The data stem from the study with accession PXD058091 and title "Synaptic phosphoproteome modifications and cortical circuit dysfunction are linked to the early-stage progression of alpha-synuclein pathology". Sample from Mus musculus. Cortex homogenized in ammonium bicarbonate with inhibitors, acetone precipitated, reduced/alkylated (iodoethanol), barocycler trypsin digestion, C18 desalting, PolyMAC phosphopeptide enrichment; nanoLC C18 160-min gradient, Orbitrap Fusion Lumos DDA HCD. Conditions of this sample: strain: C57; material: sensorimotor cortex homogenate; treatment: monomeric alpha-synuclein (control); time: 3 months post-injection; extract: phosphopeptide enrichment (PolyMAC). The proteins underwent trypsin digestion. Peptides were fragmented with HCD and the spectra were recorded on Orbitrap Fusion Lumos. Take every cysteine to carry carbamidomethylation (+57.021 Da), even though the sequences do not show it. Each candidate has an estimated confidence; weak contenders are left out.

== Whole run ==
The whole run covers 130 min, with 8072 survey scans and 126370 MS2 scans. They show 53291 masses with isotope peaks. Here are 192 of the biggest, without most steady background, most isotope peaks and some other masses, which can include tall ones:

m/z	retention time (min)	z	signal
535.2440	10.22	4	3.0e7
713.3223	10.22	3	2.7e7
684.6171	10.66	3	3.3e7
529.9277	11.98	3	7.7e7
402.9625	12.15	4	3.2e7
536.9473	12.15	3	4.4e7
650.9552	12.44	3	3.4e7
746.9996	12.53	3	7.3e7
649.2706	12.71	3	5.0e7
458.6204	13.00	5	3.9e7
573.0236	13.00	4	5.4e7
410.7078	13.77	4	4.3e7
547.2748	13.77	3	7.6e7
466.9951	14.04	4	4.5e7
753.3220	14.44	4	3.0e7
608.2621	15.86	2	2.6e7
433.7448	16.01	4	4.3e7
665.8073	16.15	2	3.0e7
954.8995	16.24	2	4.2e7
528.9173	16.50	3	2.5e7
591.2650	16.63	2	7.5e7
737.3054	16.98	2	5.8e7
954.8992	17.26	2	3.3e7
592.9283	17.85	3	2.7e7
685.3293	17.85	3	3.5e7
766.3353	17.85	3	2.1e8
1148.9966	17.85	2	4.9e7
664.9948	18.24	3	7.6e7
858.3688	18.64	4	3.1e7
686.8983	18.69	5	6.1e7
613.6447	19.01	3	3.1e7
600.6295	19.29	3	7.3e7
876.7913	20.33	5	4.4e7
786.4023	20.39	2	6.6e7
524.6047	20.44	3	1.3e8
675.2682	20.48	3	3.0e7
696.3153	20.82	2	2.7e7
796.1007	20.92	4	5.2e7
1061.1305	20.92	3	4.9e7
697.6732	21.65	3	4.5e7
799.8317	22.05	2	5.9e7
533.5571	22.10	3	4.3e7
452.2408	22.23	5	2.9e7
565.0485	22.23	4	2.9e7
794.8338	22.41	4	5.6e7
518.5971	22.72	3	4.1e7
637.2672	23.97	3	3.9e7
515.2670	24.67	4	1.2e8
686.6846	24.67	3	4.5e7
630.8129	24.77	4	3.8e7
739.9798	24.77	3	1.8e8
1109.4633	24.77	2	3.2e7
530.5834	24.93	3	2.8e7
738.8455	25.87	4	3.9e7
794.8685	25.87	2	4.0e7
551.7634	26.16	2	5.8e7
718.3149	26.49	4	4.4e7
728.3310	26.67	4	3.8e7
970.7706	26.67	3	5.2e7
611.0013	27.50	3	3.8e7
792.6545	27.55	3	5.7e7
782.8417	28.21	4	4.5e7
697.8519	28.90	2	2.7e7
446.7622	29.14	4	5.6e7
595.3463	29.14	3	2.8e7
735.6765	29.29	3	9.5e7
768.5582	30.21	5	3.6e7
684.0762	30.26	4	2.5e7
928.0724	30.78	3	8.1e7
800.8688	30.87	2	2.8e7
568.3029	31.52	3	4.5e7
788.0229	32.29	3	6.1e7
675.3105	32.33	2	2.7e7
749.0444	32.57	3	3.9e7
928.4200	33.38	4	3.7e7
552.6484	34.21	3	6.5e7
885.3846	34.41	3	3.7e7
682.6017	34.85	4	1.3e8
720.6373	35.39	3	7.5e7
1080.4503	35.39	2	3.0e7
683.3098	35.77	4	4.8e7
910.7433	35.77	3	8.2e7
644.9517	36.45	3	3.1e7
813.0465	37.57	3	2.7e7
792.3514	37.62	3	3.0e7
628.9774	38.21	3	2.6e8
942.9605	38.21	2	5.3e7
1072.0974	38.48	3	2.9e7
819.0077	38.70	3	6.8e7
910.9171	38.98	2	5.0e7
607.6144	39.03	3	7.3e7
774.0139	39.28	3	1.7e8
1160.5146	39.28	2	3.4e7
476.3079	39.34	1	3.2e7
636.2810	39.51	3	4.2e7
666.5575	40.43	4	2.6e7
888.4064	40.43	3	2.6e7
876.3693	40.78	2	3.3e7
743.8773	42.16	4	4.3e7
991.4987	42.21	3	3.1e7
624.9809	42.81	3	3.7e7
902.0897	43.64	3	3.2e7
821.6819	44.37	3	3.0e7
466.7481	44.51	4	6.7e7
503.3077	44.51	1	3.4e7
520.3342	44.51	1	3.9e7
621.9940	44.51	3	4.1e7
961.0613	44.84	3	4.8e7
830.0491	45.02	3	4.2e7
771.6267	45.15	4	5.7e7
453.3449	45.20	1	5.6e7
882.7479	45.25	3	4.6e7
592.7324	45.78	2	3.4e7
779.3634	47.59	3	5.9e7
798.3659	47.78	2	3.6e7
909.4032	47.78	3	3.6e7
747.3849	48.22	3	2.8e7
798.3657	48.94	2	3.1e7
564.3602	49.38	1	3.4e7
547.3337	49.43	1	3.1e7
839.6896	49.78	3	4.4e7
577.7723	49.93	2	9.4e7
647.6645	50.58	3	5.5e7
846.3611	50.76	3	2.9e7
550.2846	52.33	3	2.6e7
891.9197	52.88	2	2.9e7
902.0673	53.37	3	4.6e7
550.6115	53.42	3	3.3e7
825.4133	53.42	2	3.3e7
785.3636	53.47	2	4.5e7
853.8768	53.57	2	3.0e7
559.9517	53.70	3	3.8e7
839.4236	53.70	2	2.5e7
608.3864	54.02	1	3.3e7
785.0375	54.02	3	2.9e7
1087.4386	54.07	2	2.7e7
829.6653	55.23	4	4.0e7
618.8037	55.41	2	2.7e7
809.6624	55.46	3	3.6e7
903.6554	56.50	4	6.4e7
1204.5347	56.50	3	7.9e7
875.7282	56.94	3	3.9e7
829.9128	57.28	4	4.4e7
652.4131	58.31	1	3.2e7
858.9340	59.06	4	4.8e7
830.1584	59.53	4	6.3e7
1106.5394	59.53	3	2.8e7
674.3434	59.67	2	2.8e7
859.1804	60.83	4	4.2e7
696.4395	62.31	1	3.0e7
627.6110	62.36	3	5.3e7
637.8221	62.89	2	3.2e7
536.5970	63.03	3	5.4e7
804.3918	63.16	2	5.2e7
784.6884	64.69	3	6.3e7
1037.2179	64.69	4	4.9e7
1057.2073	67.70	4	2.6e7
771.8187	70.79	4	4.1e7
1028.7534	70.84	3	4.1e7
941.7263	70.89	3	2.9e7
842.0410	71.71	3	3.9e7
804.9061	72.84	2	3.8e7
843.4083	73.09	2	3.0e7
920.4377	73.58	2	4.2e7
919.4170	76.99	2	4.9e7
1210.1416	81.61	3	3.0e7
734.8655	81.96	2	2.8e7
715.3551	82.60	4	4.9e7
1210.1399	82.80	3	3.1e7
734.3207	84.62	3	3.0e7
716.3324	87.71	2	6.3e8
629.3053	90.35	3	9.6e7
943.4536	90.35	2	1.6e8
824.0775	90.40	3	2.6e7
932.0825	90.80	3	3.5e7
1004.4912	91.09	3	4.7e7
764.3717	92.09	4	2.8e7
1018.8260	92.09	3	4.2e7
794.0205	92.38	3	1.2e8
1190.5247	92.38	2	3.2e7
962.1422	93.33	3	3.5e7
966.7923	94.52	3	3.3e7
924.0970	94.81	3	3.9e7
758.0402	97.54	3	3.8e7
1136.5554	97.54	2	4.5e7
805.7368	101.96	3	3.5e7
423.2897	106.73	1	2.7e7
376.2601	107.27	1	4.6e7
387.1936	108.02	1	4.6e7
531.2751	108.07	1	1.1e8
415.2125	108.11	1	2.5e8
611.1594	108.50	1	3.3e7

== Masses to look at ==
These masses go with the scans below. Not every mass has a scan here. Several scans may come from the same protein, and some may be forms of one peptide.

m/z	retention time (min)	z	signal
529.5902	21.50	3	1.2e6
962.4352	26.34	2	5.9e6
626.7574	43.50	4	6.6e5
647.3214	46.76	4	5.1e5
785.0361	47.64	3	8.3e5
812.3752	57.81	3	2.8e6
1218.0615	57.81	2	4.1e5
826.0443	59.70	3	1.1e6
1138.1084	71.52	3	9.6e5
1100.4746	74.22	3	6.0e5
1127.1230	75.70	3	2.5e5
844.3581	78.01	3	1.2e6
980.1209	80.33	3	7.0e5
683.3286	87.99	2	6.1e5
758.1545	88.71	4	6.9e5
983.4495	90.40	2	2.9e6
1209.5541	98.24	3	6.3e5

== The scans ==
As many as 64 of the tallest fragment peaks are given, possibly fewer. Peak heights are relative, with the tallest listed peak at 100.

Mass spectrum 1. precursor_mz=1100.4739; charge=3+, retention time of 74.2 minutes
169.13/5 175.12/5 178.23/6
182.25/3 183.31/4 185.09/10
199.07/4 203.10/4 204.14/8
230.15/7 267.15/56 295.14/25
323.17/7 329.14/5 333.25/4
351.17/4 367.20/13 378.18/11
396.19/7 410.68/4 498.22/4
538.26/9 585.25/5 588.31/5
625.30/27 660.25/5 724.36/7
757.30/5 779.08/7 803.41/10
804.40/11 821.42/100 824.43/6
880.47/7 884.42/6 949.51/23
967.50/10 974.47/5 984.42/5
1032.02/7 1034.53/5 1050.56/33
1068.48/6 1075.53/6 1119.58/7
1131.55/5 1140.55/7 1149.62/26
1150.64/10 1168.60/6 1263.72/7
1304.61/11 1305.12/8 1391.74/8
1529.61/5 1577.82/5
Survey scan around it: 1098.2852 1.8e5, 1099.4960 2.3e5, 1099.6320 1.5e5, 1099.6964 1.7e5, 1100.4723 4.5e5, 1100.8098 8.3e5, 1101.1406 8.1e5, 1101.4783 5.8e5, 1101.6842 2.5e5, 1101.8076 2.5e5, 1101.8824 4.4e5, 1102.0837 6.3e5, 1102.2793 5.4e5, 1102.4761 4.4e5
Hits:
1. FFTTGS[Phospho]DSESESSLS[Phospho]GEELVTKPVSGNYGK, 25%
2. FFTTGSDS[Phospho]ESESSLS[Phospho]GEELVTKPVSGNYGK, 20%
3. FFTTGS[Phospho]DSESESS[Phospho]LSGEELVTKPVSGNYGK, 10%
4. FFTTGS[Phospho]DSESES[Phospho]SLSGEELVTKPVSGNYGK, 10%
The peaks do not settle the modification site.
Fragment annotation for the first candidate: 185.09 internal TT-18 | 203.10 internal TT | 204.14 y2 | 230.15 internal TK | 267.15 a2 | 295.14 b2 | 367.20 y3 | 378.18 b3-18 | 396.19 b3 | 538.26 y5 | 625.30 y6 | 724.36 y7 | 803.41 y8-18 | 804.40 y8-17 | 821.42 y8 | 880.47 y17-98^2 | 949.51 y9 | 967.50 y19-98^2 | 1032.02 y20-98^2 | 1050.56 y10 | 1075.53 y21-98^2 | 1149.62 y11 | 1391.74 y13 | 1577.82 y15

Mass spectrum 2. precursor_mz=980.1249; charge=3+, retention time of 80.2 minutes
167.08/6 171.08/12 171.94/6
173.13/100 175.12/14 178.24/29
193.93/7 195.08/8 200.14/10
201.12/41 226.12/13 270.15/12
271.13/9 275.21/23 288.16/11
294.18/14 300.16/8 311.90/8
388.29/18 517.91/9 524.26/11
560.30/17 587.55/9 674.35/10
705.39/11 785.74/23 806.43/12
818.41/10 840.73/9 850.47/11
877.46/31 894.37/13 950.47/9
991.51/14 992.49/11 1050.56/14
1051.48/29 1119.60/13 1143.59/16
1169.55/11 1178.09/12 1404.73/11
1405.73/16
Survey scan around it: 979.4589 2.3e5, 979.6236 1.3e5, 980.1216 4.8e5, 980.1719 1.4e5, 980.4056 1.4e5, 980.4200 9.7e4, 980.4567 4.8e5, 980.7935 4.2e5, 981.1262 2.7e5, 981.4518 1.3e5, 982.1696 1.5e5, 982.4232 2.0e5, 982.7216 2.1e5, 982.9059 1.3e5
Hits:
1. SLSTS[Phospho]GES[Phospho]LYHVLGLDKNATSDDIKK, 25%
2. SLSTSGES[Phospho]LY[Phospho]HVLGLDKNATSDDIKK, 20%
3. SLSTS[Phospho]GESLY[Phospho]HVLGLDKNATSDDIKK, 15%
4. SLST[Phospho]SGES[Phospho]LYHVLGLDKNATSDDIKK, 10%
The peaks do not settle the modification site.
Fragment annotation for the first candidate: 173.13 a2 | 201.12 b2 | 270.15 b3-18 | 275.21 y2 | 288.16 b3 | 388.29 y3 | 560.30 y10^2 | 806.43 y7 | 877.46 y8 | 991.51 y9 | 1119.60 y10 | 1404.73 y13 | 1405.73 y13 13C

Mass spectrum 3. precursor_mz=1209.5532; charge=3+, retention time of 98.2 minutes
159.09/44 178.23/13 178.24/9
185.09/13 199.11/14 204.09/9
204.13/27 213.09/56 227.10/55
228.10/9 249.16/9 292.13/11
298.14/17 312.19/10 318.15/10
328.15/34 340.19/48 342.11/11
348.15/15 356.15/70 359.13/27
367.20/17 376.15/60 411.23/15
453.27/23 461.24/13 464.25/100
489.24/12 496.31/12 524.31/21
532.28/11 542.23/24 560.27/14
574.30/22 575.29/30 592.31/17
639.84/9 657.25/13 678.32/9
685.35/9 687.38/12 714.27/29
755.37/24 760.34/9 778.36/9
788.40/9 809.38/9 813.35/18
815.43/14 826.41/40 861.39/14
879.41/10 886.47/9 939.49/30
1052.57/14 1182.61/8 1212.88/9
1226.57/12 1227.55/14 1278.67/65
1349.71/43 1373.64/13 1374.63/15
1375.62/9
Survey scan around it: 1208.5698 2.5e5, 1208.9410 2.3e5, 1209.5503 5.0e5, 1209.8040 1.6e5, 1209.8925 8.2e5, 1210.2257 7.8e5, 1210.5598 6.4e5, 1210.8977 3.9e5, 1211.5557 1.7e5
Hits:
1. YSPLHNVKLPEADDIQYPS[Phospho]MLLLT[Phospho]ADHDDR, 40%
2. YSPLHNVKLPEADDIQY[Phospho]PSMLLLT[Phospho]ADHDDR, 30%
3. YSPLHNVKLPEADDIQY[Phospho]PS[Phospho]MLLLTADHDDR, 20%
The peaks do not settle the modification site.
Fragment annotation for the first candidate: 348.15 b3 | 461.24 b4 | 542.23 y4 | 639.84 b11^2 | 657.25 y5 | 939.49 b8 | 1052.57 b9 | 1278.67 b11 | 1349.71 b12

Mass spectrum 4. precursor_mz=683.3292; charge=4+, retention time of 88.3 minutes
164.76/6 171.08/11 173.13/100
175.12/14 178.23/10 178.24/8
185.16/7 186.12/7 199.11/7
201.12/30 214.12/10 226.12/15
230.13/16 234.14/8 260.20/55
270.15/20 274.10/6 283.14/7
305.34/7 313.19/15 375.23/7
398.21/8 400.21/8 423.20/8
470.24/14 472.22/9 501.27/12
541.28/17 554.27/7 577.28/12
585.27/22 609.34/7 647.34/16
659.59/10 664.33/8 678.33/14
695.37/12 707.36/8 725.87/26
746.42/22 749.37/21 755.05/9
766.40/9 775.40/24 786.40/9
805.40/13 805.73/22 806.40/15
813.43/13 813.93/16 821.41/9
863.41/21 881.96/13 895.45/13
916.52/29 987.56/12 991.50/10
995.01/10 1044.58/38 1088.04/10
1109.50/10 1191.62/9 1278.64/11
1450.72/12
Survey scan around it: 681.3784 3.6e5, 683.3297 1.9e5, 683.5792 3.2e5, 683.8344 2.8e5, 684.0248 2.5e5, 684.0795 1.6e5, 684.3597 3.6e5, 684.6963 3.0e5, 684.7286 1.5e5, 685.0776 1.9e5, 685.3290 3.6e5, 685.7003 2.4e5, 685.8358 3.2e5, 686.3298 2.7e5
Hits:
1. SLS[Phospho]TSGESLYHVLGLDKNATSDDIK, 55%
2. SLSTS[Phospho]GESLYHVLGLDKNATSDDIK, 20%
3. SLST[Phospho]SGESLYHVLGLDKNATSDDIK, 10%
The peaks do not settle the modification site.
Fragment annotation for the first candidate: 173.13 a2 | 201.12 b2 | 260.20 y2 | 270.15 b3-98 | 274.10 internal SGE | 375.23 y3 | 423.20 y8-18^2 | 577.28 y5 | 678.33 y6 | 695.37 y13^2 | 707.36 b14-98^2 | 749.37 y7 | 813.43 y15^2 | 813.93 y15^2 13C | 821.41 b16-98^2 | 863.41 y8 | 991.50 y9 | 995.01 y18^2 | 1088.04 y20^2
Further peaks fit a co-eluting peptide: TSVNVVGDSFGAGIVYHLSK (3+), giving 234.14 y2 | 501.27 b5 | 746.42 y6 | 916.52 y8 | 987.56 y9 | 1044.58 y10

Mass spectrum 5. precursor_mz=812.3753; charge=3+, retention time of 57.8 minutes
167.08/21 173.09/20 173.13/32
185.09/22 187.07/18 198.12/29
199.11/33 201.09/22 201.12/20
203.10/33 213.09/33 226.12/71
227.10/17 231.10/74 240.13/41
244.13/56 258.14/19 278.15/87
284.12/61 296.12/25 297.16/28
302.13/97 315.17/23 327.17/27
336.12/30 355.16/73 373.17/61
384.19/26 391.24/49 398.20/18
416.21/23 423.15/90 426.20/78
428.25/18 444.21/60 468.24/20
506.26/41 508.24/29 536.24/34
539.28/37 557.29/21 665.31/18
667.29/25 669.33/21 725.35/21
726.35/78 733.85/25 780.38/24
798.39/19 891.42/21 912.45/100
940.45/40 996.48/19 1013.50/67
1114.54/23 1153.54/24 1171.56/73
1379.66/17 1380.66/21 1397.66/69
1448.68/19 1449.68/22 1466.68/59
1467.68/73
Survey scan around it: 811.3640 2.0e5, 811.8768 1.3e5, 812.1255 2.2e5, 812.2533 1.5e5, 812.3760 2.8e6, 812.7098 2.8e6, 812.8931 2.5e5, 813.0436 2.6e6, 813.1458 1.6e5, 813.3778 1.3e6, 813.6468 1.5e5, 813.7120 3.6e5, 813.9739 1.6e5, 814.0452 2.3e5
Hits:
1. AATEALGEKS[Phospho]PEGTTVSGYDIMK, 99%
Fragment annotation: 173.09 internal AT | 173.13 internal TV-28 | 185.09 internal TT-18 | 187.07 internal GE | 199.11 internal PE-28 | 201.09 internal EA | 201.12 internal TV | 203.10 internal TT | 213.09 internal TE-18 | 226.12 b3-18 | 227.10 internal PE | 231.10 internal TE | 240.13 internal EK-18 | 244.13 b3 | 258.14 internal EK | 278.15 y2 | 284.12 internal PEG | 297.16 internal GEK-18 | 302.13 internal ATE | 315.17 internal GEK | 336.12 internal GYD | 355.16 b4-18 | 373.17 b4 | 391.24 y3 | 416.21 a5 | 423.15 internal SGYD | 426.20 b5-18 | 428.25 internal LGEK | 444.21 b5 | 506.26 y4 | 539.28 b6-18 | 557.29 b6 | 669.33 y5 | 725.35 b8-18 | 726.35 y6 | 733.85 y14-98^2 | 912.45 y8 | 1013.50 y9 | 1114.54 y10 | 1171.56 y11 | 1379.66 y13-18 | 1380.66 y13-18 13C | 1397.66 y13 | 1466.68 y14-98 | 1467.68 y14-98 13C

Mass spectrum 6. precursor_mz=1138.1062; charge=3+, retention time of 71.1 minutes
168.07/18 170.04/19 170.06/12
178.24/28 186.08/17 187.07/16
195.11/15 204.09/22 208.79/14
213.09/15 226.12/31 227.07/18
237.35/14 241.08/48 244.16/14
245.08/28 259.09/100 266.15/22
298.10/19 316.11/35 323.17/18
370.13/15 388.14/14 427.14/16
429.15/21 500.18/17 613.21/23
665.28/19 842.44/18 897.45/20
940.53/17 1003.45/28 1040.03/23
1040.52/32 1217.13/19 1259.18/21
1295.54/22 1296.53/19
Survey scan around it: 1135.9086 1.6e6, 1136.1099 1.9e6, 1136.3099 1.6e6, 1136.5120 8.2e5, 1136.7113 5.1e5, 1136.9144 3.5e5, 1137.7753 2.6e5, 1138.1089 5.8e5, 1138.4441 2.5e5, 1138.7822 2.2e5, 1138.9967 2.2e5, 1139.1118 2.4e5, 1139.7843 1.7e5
Hits:
1. EEEEEEEEDPDCLTYS[Phospho]LGIPS[Phospho]HPRS[Phospho]PK, 10%
2. EEEEEEEEDPDCLTY[Phospho]SLGIPS[Phospho]HPRS[Phospho]PK, 5%
3. EEEEEEEEDPDCLTY[Phospho]S[Phospho]LGIPSHPRS[Phospho]PK, 5%
4. EEEEEEEEDPDCLT[Phospho]YSLGIPS[Phospho]HPRS[Phospho]PK, 5%
The peaks do not settle the modification site.
Fragment annotation for the first candidate: 241.08 b2-18 | 244.16 y2 | 259.09 b2 | 370.13 b3-18 | 388.14 b3

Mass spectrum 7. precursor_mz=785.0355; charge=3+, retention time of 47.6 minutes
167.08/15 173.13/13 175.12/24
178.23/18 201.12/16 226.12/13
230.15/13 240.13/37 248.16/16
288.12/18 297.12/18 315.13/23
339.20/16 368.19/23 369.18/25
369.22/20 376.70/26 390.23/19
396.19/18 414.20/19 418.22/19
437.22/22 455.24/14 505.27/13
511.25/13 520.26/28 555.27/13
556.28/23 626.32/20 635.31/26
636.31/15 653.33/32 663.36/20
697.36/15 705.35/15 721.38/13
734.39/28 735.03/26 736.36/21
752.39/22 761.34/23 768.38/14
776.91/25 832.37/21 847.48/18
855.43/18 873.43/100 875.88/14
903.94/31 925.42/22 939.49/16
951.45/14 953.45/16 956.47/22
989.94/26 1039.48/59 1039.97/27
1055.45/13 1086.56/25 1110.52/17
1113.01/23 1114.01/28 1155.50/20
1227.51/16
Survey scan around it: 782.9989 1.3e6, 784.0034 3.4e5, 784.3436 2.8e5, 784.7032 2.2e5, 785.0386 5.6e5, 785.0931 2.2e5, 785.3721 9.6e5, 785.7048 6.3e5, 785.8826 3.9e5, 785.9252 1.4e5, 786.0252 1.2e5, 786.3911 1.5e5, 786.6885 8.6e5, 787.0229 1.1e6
Hits:
1. KFVEVMSEYN[Deamidated]ATQSDYRER, 55%
2. KFVEVMSEYNATQ[Deamidated]SDYRER, 5%
The peaks do not settle the modification site.
Fragment annotation for the first candidate: 175.12 y1 | 734.39 b6 | 875.88 y14^2 | 925.42 y15^2 | 953.45 y7 | 989.94 y16^2 | 1039.48 y17^2 | 1113.01 y18^2

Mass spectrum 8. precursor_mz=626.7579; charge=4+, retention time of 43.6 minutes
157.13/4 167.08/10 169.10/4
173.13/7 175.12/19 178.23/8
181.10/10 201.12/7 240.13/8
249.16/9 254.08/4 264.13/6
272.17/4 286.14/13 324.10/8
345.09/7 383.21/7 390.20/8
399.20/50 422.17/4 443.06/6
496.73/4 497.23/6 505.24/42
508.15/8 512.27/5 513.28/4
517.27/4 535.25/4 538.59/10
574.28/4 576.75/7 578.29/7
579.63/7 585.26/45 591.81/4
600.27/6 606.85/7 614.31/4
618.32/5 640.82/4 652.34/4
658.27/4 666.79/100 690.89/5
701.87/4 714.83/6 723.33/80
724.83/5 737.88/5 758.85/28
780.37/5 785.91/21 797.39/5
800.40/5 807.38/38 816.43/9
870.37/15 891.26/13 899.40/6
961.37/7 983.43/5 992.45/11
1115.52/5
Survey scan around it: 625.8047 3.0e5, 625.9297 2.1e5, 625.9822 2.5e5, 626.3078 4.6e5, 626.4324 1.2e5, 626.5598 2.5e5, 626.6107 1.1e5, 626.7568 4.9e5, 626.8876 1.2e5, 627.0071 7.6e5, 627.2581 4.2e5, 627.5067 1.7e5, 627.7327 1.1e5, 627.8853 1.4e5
Hits:
1. GDIYCS[Phospho]DPALYCPDEREHAR, 80%
2. GDIY[Phospho]CSDPALYCPDEREHAR, 15%
The peaks do not settle the modification site.
Fragment annotation for the first candidate: 169.10 internal PA | 175.12 y1 | 286.14 b3 | 324.10 internal YC | 383.21 y3 | 390.20 y6-18^2 | 399.20 y6^2 | 443.06 internal CS[Phospho]D | 496.73 y8-17^2 | 505.24 y8^2 | 538.59 y13^3 | 576.75 y9-17^2 | 585.26 y9^2 | 658.27 y10-17^2 | 666.79 y10^2 | 714.83 y11-17^2 | 723.33 y11^2 | 758.85 y12^2 | 780.37 y6-17 | 797.39 y6 | 807.38 y13^2 | 891.26 b7 | 899.40 y15-98^2 | 961.37 b9-98 | 992.45 y8-17

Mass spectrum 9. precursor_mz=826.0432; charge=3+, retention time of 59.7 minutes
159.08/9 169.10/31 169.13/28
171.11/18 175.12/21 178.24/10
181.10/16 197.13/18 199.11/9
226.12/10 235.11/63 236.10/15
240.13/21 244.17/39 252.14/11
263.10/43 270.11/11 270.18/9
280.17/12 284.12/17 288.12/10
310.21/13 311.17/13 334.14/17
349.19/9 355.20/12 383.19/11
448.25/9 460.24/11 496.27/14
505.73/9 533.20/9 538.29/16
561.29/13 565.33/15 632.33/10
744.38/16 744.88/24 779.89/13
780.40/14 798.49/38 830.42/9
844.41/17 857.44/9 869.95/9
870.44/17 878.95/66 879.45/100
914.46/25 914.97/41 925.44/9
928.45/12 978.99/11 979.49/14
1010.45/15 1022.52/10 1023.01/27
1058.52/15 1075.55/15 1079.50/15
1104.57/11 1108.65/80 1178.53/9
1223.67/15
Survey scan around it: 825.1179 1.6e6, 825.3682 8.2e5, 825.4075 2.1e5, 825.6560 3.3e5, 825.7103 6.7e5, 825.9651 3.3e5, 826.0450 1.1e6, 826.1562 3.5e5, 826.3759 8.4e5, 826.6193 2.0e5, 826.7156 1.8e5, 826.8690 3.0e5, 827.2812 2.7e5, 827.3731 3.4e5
Hits:
1. DFASEAPTAPLSDACPLS[Phospho]PHRR picked at isotope +1, 99%
Fragment annotation: 175.12 y1 | 235.11 a2 | 263.10 b2 | 270.11 internal ASE-18 | 288.12 internal ASE | 334.14 b3 | 538.29 y9-98^2 | 565.33 y4 | 744.38 y13-98^2 | 744.88 y13-98^2 13C | 779.89 y14-98^2 | 780.40 y14-98^2 13C | 830.42 y15-98^2 | 878.95 y16-98^2 | 879.45 y16-98^2 13C | 914.46 y17-98^2 | 914.97 y17-98^2 13C | 925.44 y7-17 | 978.99 y18-98^2 | 979.49 y18-98^2 13C | 1022.52 y19-98^2 | 1075.55 y9-98

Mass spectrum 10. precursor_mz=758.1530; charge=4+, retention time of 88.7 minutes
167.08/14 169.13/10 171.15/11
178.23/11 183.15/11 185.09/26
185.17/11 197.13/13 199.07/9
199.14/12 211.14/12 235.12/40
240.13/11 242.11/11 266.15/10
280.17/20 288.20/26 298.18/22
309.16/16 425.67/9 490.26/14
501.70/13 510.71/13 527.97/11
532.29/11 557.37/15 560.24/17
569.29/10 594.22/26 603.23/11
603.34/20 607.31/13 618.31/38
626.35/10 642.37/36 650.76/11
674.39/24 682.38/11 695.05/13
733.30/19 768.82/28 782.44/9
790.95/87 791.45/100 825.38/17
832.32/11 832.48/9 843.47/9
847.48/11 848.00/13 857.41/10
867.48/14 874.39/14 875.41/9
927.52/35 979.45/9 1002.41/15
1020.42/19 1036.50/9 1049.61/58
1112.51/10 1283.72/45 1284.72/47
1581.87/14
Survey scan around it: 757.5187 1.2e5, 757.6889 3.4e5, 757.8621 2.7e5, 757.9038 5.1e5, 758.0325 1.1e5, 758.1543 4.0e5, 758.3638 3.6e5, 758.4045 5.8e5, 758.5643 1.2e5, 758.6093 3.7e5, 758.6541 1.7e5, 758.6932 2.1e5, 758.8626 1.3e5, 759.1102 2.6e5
Hits: unidentified

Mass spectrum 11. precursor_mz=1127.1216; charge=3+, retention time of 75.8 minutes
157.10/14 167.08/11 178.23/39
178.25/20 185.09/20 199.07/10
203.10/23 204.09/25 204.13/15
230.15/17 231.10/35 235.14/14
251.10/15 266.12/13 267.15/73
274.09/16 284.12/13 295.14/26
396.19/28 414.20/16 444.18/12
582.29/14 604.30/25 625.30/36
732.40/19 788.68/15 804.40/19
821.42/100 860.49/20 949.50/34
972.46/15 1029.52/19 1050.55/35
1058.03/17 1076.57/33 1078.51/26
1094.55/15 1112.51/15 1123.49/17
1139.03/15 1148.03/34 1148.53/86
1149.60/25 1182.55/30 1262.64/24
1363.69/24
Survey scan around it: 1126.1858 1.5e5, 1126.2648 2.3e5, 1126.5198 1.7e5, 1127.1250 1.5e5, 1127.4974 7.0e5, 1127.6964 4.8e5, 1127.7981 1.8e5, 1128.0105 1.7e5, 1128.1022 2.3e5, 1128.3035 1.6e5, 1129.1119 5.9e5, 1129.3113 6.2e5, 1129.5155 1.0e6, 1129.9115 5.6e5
Hits:
1. FFTTGS[Phospho]DS[Phospho]ESESSLS[Phospho]GEELVTKPVSGNYGK, 10%
2. FFTTGS[Phospho]DS[Phospho]ESESS[Phospho]LSGEELVTKPVSGNYGK, 5%
3. FFTTGS[Phospho]DS[Phospho]ES[Phospho]ESSLSGEELVTKPVSGNYGK, 5%
4. FFTTGS[Phospho]DS[Phospho]ESES[Phospho]SLSGEELVTKPVSGNYGK, 5%
The peaks do not settle the modification site.
Fragment annotation for the first candidate: 204.13 y2 | 267.15 a2 | 295.14 b2 | 396.19 b3 | 625.30 y6 | 804.40 y8-17 | 821.42 y8 | 949.50 y9

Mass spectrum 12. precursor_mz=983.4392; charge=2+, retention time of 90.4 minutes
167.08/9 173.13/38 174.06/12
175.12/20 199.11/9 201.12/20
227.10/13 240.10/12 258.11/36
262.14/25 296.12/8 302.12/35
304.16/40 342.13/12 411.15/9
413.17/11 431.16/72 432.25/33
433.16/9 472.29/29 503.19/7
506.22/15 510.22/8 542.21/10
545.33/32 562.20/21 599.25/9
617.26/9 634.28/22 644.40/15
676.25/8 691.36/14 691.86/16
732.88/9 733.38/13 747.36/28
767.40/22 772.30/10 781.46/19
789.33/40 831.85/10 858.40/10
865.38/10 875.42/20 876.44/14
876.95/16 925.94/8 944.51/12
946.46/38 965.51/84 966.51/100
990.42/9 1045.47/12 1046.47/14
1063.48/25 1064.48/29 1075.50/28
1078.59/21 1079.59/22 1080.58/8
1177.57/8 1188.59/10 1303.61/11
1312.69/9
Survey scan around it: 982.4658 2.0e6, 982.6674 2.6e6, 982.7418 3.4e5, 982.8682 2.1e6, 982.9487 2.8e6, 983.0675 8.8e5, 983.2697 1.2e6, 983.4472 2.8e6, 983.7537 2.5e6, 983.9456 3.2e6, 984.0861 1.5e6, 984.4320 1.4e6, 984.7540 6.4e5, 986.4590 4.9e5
Hits:
1. S[Phospho]LSTSGES[Phospho]LYHVLGLDK, 25%
2. SLS[Phospho]TSGES[Phospho]LYHVLGLDK, 20%
3. SLSTS[Phospho]GES[Phospho]LYHVLGLDK, 15%
4. SLST[Phospho]SGES[Phospho]LYHVLGLDK, 10%
The peaks do not settle the modification site.
Fragment annotation for the first candidate: 262.14 y2 | 432.25 y4 | 545.33 y5 | 644.40 y6 | 781.46 y7 | 944.51 y8 | 1312.69 y12-98

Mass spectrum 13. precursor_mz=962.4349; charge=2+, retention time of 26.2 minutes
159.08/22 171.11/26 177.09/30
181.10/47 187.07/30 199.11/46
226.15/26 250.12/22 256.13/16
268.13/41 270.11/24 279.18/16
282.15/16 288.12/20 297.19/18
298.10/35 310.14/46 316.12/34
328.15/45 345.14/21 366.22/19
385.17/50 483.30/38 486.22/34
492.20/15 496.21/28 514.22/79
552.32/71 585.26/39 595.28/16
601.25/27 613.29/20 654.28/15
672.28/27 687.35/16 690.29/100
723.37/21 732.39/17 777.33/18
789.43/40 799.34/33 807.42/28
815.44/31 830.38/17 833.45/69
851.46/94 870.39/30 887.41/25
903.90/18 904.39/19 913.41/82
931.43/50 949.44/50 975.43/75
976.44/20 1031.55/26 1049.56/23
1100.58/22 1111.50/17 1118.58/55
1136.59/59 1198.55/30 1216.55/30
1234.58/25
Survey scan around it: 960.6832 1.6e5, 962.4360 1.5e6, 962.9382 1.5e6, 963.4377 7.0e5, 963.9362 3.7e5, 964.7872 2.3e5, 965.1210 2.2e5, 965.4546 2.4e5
Hits:
1. KPASVS[Phospho]PTTPTSPTEGEAS, 95%
Fragment annotation: 159.08 y2-18 | 177.09 y2 | 226.15 b2 | 256.13 internal PAS | 279.18 b3-18 | 288.12 y3-18 | 297.19 b3 | 298.10 internal EGE-18 | 310.14 internal PTE-18 | 316.12 internal EGE | 328.15 internal PTE | 345.14 y4-18 | 366.22 b4-18 | 385.17 internal PTEG | 483.30 b5 | 492.20 y5 | 514.22 internal PTEGE | 552.32 b6-98 | 585.26 internal PTEGEA | 613.29 internal PTSPTE | 672.28 y7-18 | 690.29 y7 | 777.33 y8 | 830.38 b8-18 | 851.46 b9-98 | 931.43 b9-18 | 949.44 b9 | 975.43 y10 | 1049.56 b11-98 | 1136.59 b12-98 | 1216.55 b12-18 | 1234.58 b12

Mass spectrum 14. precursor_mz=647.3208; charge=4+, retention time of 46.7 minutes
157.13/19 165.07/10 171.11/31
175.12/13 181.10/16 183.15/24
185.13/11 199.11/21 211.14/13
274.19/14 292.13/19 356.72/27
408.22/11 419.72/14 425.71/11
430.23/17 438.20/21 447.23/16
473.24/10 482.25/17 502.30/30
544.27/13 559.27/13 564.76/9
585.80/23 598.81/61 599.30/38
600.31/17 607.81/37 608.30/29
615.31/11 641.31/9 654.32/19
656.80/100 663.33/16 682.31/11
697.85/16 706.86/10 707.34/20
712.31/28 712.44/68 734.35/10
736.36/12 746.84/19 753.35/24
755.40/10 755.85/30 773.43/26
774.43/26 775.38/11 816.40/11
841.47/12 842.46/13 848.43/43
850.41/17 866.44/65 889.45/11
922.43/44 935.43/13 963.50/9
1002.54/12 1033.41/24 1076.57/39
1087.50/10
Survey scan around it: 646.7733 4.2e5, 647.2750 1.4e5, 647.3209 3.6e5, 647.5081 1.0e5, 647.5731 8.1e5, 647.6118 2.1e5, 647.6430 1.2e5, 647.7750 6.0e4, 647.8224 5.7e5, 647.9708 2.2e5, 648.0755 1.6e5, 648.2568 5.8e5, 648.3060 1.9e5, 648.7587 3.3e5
Hits:
1. ALEQSHSLPLPTPSSTS[Phospho]PTKGNTR, 80%
2. ALEQSHSLPLPTPSS[Phospho]TSPTKGNTR, 10%
3. ALEQSHSLPLPTPSST[Phospho]SPTKGNTR, 5%
The peaks do not settle the modification site.
Fragment annotation for the first candidate: 157.13 a2 | 171.11 internal PT-28 | 175.12 y1 | 181.10 internal PT-18 | 183.15 internal LP-28 | 185.13 b2 | 199.11 internal PT | 211.14 internal LP | 438.20 y12^3 | 447.23 y4 | 473.24 b9-18^2 | 482.25 b9^2 | 564.76 y10^2 | 607.81 y12-98^2 | 656.80 y12^2 | 706.86 y14-98^2 | 746.84 y14-18^2 | 753.35 b7 | 755.85 y14^2 | 773.43 y7 | 848.43 b8-18 | 866.44 b8 | 963.50 b9 | 1076.57 b10

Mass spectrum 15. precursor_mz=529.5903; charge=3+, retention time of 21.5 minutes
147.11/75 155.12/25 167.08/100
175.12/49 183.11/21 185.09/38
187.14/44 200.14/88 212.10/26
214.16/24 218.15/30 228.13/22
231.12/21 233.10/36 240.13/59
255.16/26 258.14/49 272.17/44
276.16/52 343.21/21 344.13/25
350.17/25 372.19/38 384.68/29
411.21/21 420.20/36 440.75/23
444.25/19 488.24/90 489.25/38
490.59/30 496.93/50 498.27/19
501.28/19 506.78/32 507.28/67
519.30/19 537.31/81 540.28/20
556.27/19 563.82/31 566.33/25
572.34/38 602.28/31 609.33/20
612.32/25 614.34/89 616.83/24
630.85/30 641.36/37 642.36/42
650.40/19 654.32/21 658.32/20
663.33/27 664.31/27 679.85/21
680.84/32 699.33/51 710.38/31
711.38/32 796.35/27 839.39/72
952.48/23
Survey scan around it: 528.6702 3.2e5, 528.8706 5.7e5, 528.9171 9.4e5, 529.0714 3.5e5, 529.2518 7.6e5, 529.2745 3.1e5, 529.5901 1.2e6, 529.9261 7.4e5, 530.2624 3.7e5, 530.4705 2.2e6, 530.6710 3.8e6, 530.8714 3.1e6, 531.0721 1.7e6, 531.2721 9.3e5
Hits:
1. KHSAILAS[Phospho]PNPDEK, 99%
Fragment annotation: 147.11 y1 | 258.14 y2-18 | 276.16 y2 | 350.17 y6^2 | 384.68 y7-98^2 | 420.20 y8-98^2 | 488.24 y4 | 496.93 precursor-98^3 | 501.28 b10-98^2 | 519.30 b5-18 | 537.31 b5 | 602.28 y5 | 612.32 y12-98^2 | 650.40 b6 | 680.84 y13-98^2 | 699.33 y6 | 839.39 y8-98 | 952.48 y9-98

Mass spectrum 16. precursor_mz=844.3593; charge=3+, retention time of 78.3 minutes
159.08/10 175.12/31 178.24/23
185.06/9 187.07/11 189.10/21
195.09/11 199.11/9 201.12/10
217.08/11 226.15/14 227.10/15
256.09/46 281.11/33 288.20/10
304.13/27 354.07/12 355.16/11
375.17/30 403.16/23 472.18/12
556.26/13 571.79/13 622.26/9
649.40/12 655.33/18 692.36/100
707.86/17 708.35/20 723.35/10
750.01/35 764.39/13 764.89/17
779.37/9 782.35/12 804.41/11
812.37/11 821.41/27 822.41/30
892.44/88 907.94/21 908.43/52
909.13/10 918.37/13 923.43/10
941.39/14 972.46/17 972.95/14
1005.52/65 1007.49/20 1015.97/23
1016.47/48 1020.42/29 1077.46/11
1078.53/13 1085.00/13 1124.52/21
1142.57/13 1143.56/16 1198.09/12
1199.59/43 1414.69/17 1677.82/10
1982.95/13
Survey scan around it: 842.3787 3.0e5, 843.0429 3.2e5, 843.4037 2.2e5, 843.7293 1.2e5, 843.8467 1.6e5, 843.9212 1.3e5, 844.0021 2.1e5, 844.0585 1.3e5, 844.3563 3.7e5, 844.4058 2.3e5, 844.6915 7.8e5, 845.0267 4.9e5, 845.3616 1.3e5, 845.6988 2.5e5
Hits:
1. ADS[Phospho]FSEGDDLSQGHLAEPCFLR, 99%
Fragment annotation: 159.08 a2 | 175.12 y1 | 187.07 b2 | 195.09 internal GH | 199.11 internal EP-28 | 201.12 internal LS | 217.08 internal SE | 227.10 internal EP | 256.09 b3-98 | 288.20 y2 | 354.07 b3 | 403.16 b4-98 | 571.79 y9^2 | 655.33 y11-18^2 | 692.36 y5 | 707.86 y12^2 | 708.35 y12^2 13C | 764.39 y13^2 | 764.89 y13^2 13C | 821.41 y6 | 892.44 y7 | 907.94 y16^2 | 972.46 y17^2 | 1005.52 y8 | 1015.97 y18^2 | 1016.47 y18^2 13C | 1142.57 y9 | 1199.59 y10 | 1414.69 y12

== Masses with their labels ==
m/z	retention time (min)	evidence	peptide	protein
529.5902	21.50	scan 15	KHSAILAS[Phospho]PNPDEK	Stx1a
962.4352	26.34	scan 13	KPASVS[Phospho]PTTPTSPTEGEAS	Dync1li1
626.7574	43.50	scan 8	GDIYCS[Phospho]DPALYCPDEREHAR (site uncertain)	Begain
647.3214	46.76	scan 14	ALEQSHSLPLPTPSSTS[Phospho]PTKGNTR (site uncertain)	Mcf2l
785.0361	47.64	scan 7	KFVEVMSEYN[Deamidated]ATQSDYRER (uncertain)	Stx1a, if the peptide is right
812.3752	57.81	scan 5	AATEALGEKS[Phospho]PEGTTVSGYDIMK	Mprip
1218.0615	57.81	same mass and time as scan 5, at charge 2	AATEALGEKS[Phospho]PEGTTVSGYDIMK	Mprip
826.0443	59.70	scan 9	DFASEAPTAPLSDACPLS[Phospho]PHRR picked at isotope +1	Mprip
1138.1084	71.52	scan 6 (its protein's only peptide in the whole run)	EEEEEEEEDPDCLTYS[Phospho]LGIPS[Phospho]HPRS[Phospho]PK (only a guess)	Sorbs2, if the peptide is right (rests on one peptide)
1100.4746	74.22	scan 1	FFTTGS[Phospho]DSESESSLS[Phospho]GEELVTKPVSGNYGK (only a guess)	Eif3c, if the peptide is right
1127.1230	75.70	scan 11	FFTTGS[Phospho]DS[Phospho]ESESSLS[Phospho]GEELVTKPVSGNYGK (only a guess)	Eif3c, if the peptide is right
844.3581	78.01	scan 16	ADS[Phospho]FSEGDDLSQGHLAEPCFLR	Begain
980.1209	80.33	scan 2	SLSTS[Phospho]GES[Phospho]LYHVLGLDKNATSDDIKK (only a guess)	Dnajc5, if the peptide is right
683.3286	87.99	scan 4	SLS[Phospho]TSGESLYHVLGLDKNATSDDIK (site uncertain)	Dnajc5
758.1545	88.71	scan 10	not assigned	-
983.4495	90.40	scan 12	S[Phospho]LSTSGES[Phospho]LYHVLGLDK (only a guess)	Dnajc5, if the peptide is right
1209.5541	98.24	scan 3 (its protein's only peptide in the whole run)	YSPLHNVKLPEADDIQYPS[Phospho]MLLLT[Phospho]ADHDDR (site uncertain)	Prep (rests on one peptide)

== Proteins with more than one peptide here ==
- Scans 5 and 9: 2 peptides of Myosin phosphatase Rho-interacting protein (Mprip, P97434). These scans cover residues 347-368 and 967-989 of its 1024 residues.
- Scans 8 and 16: 2 peptides of Brain-enriched guanylate kinase-associated protein (Begain, Q68EF6). These scans cover residues 224-243 and 481-502 of its 600 residues.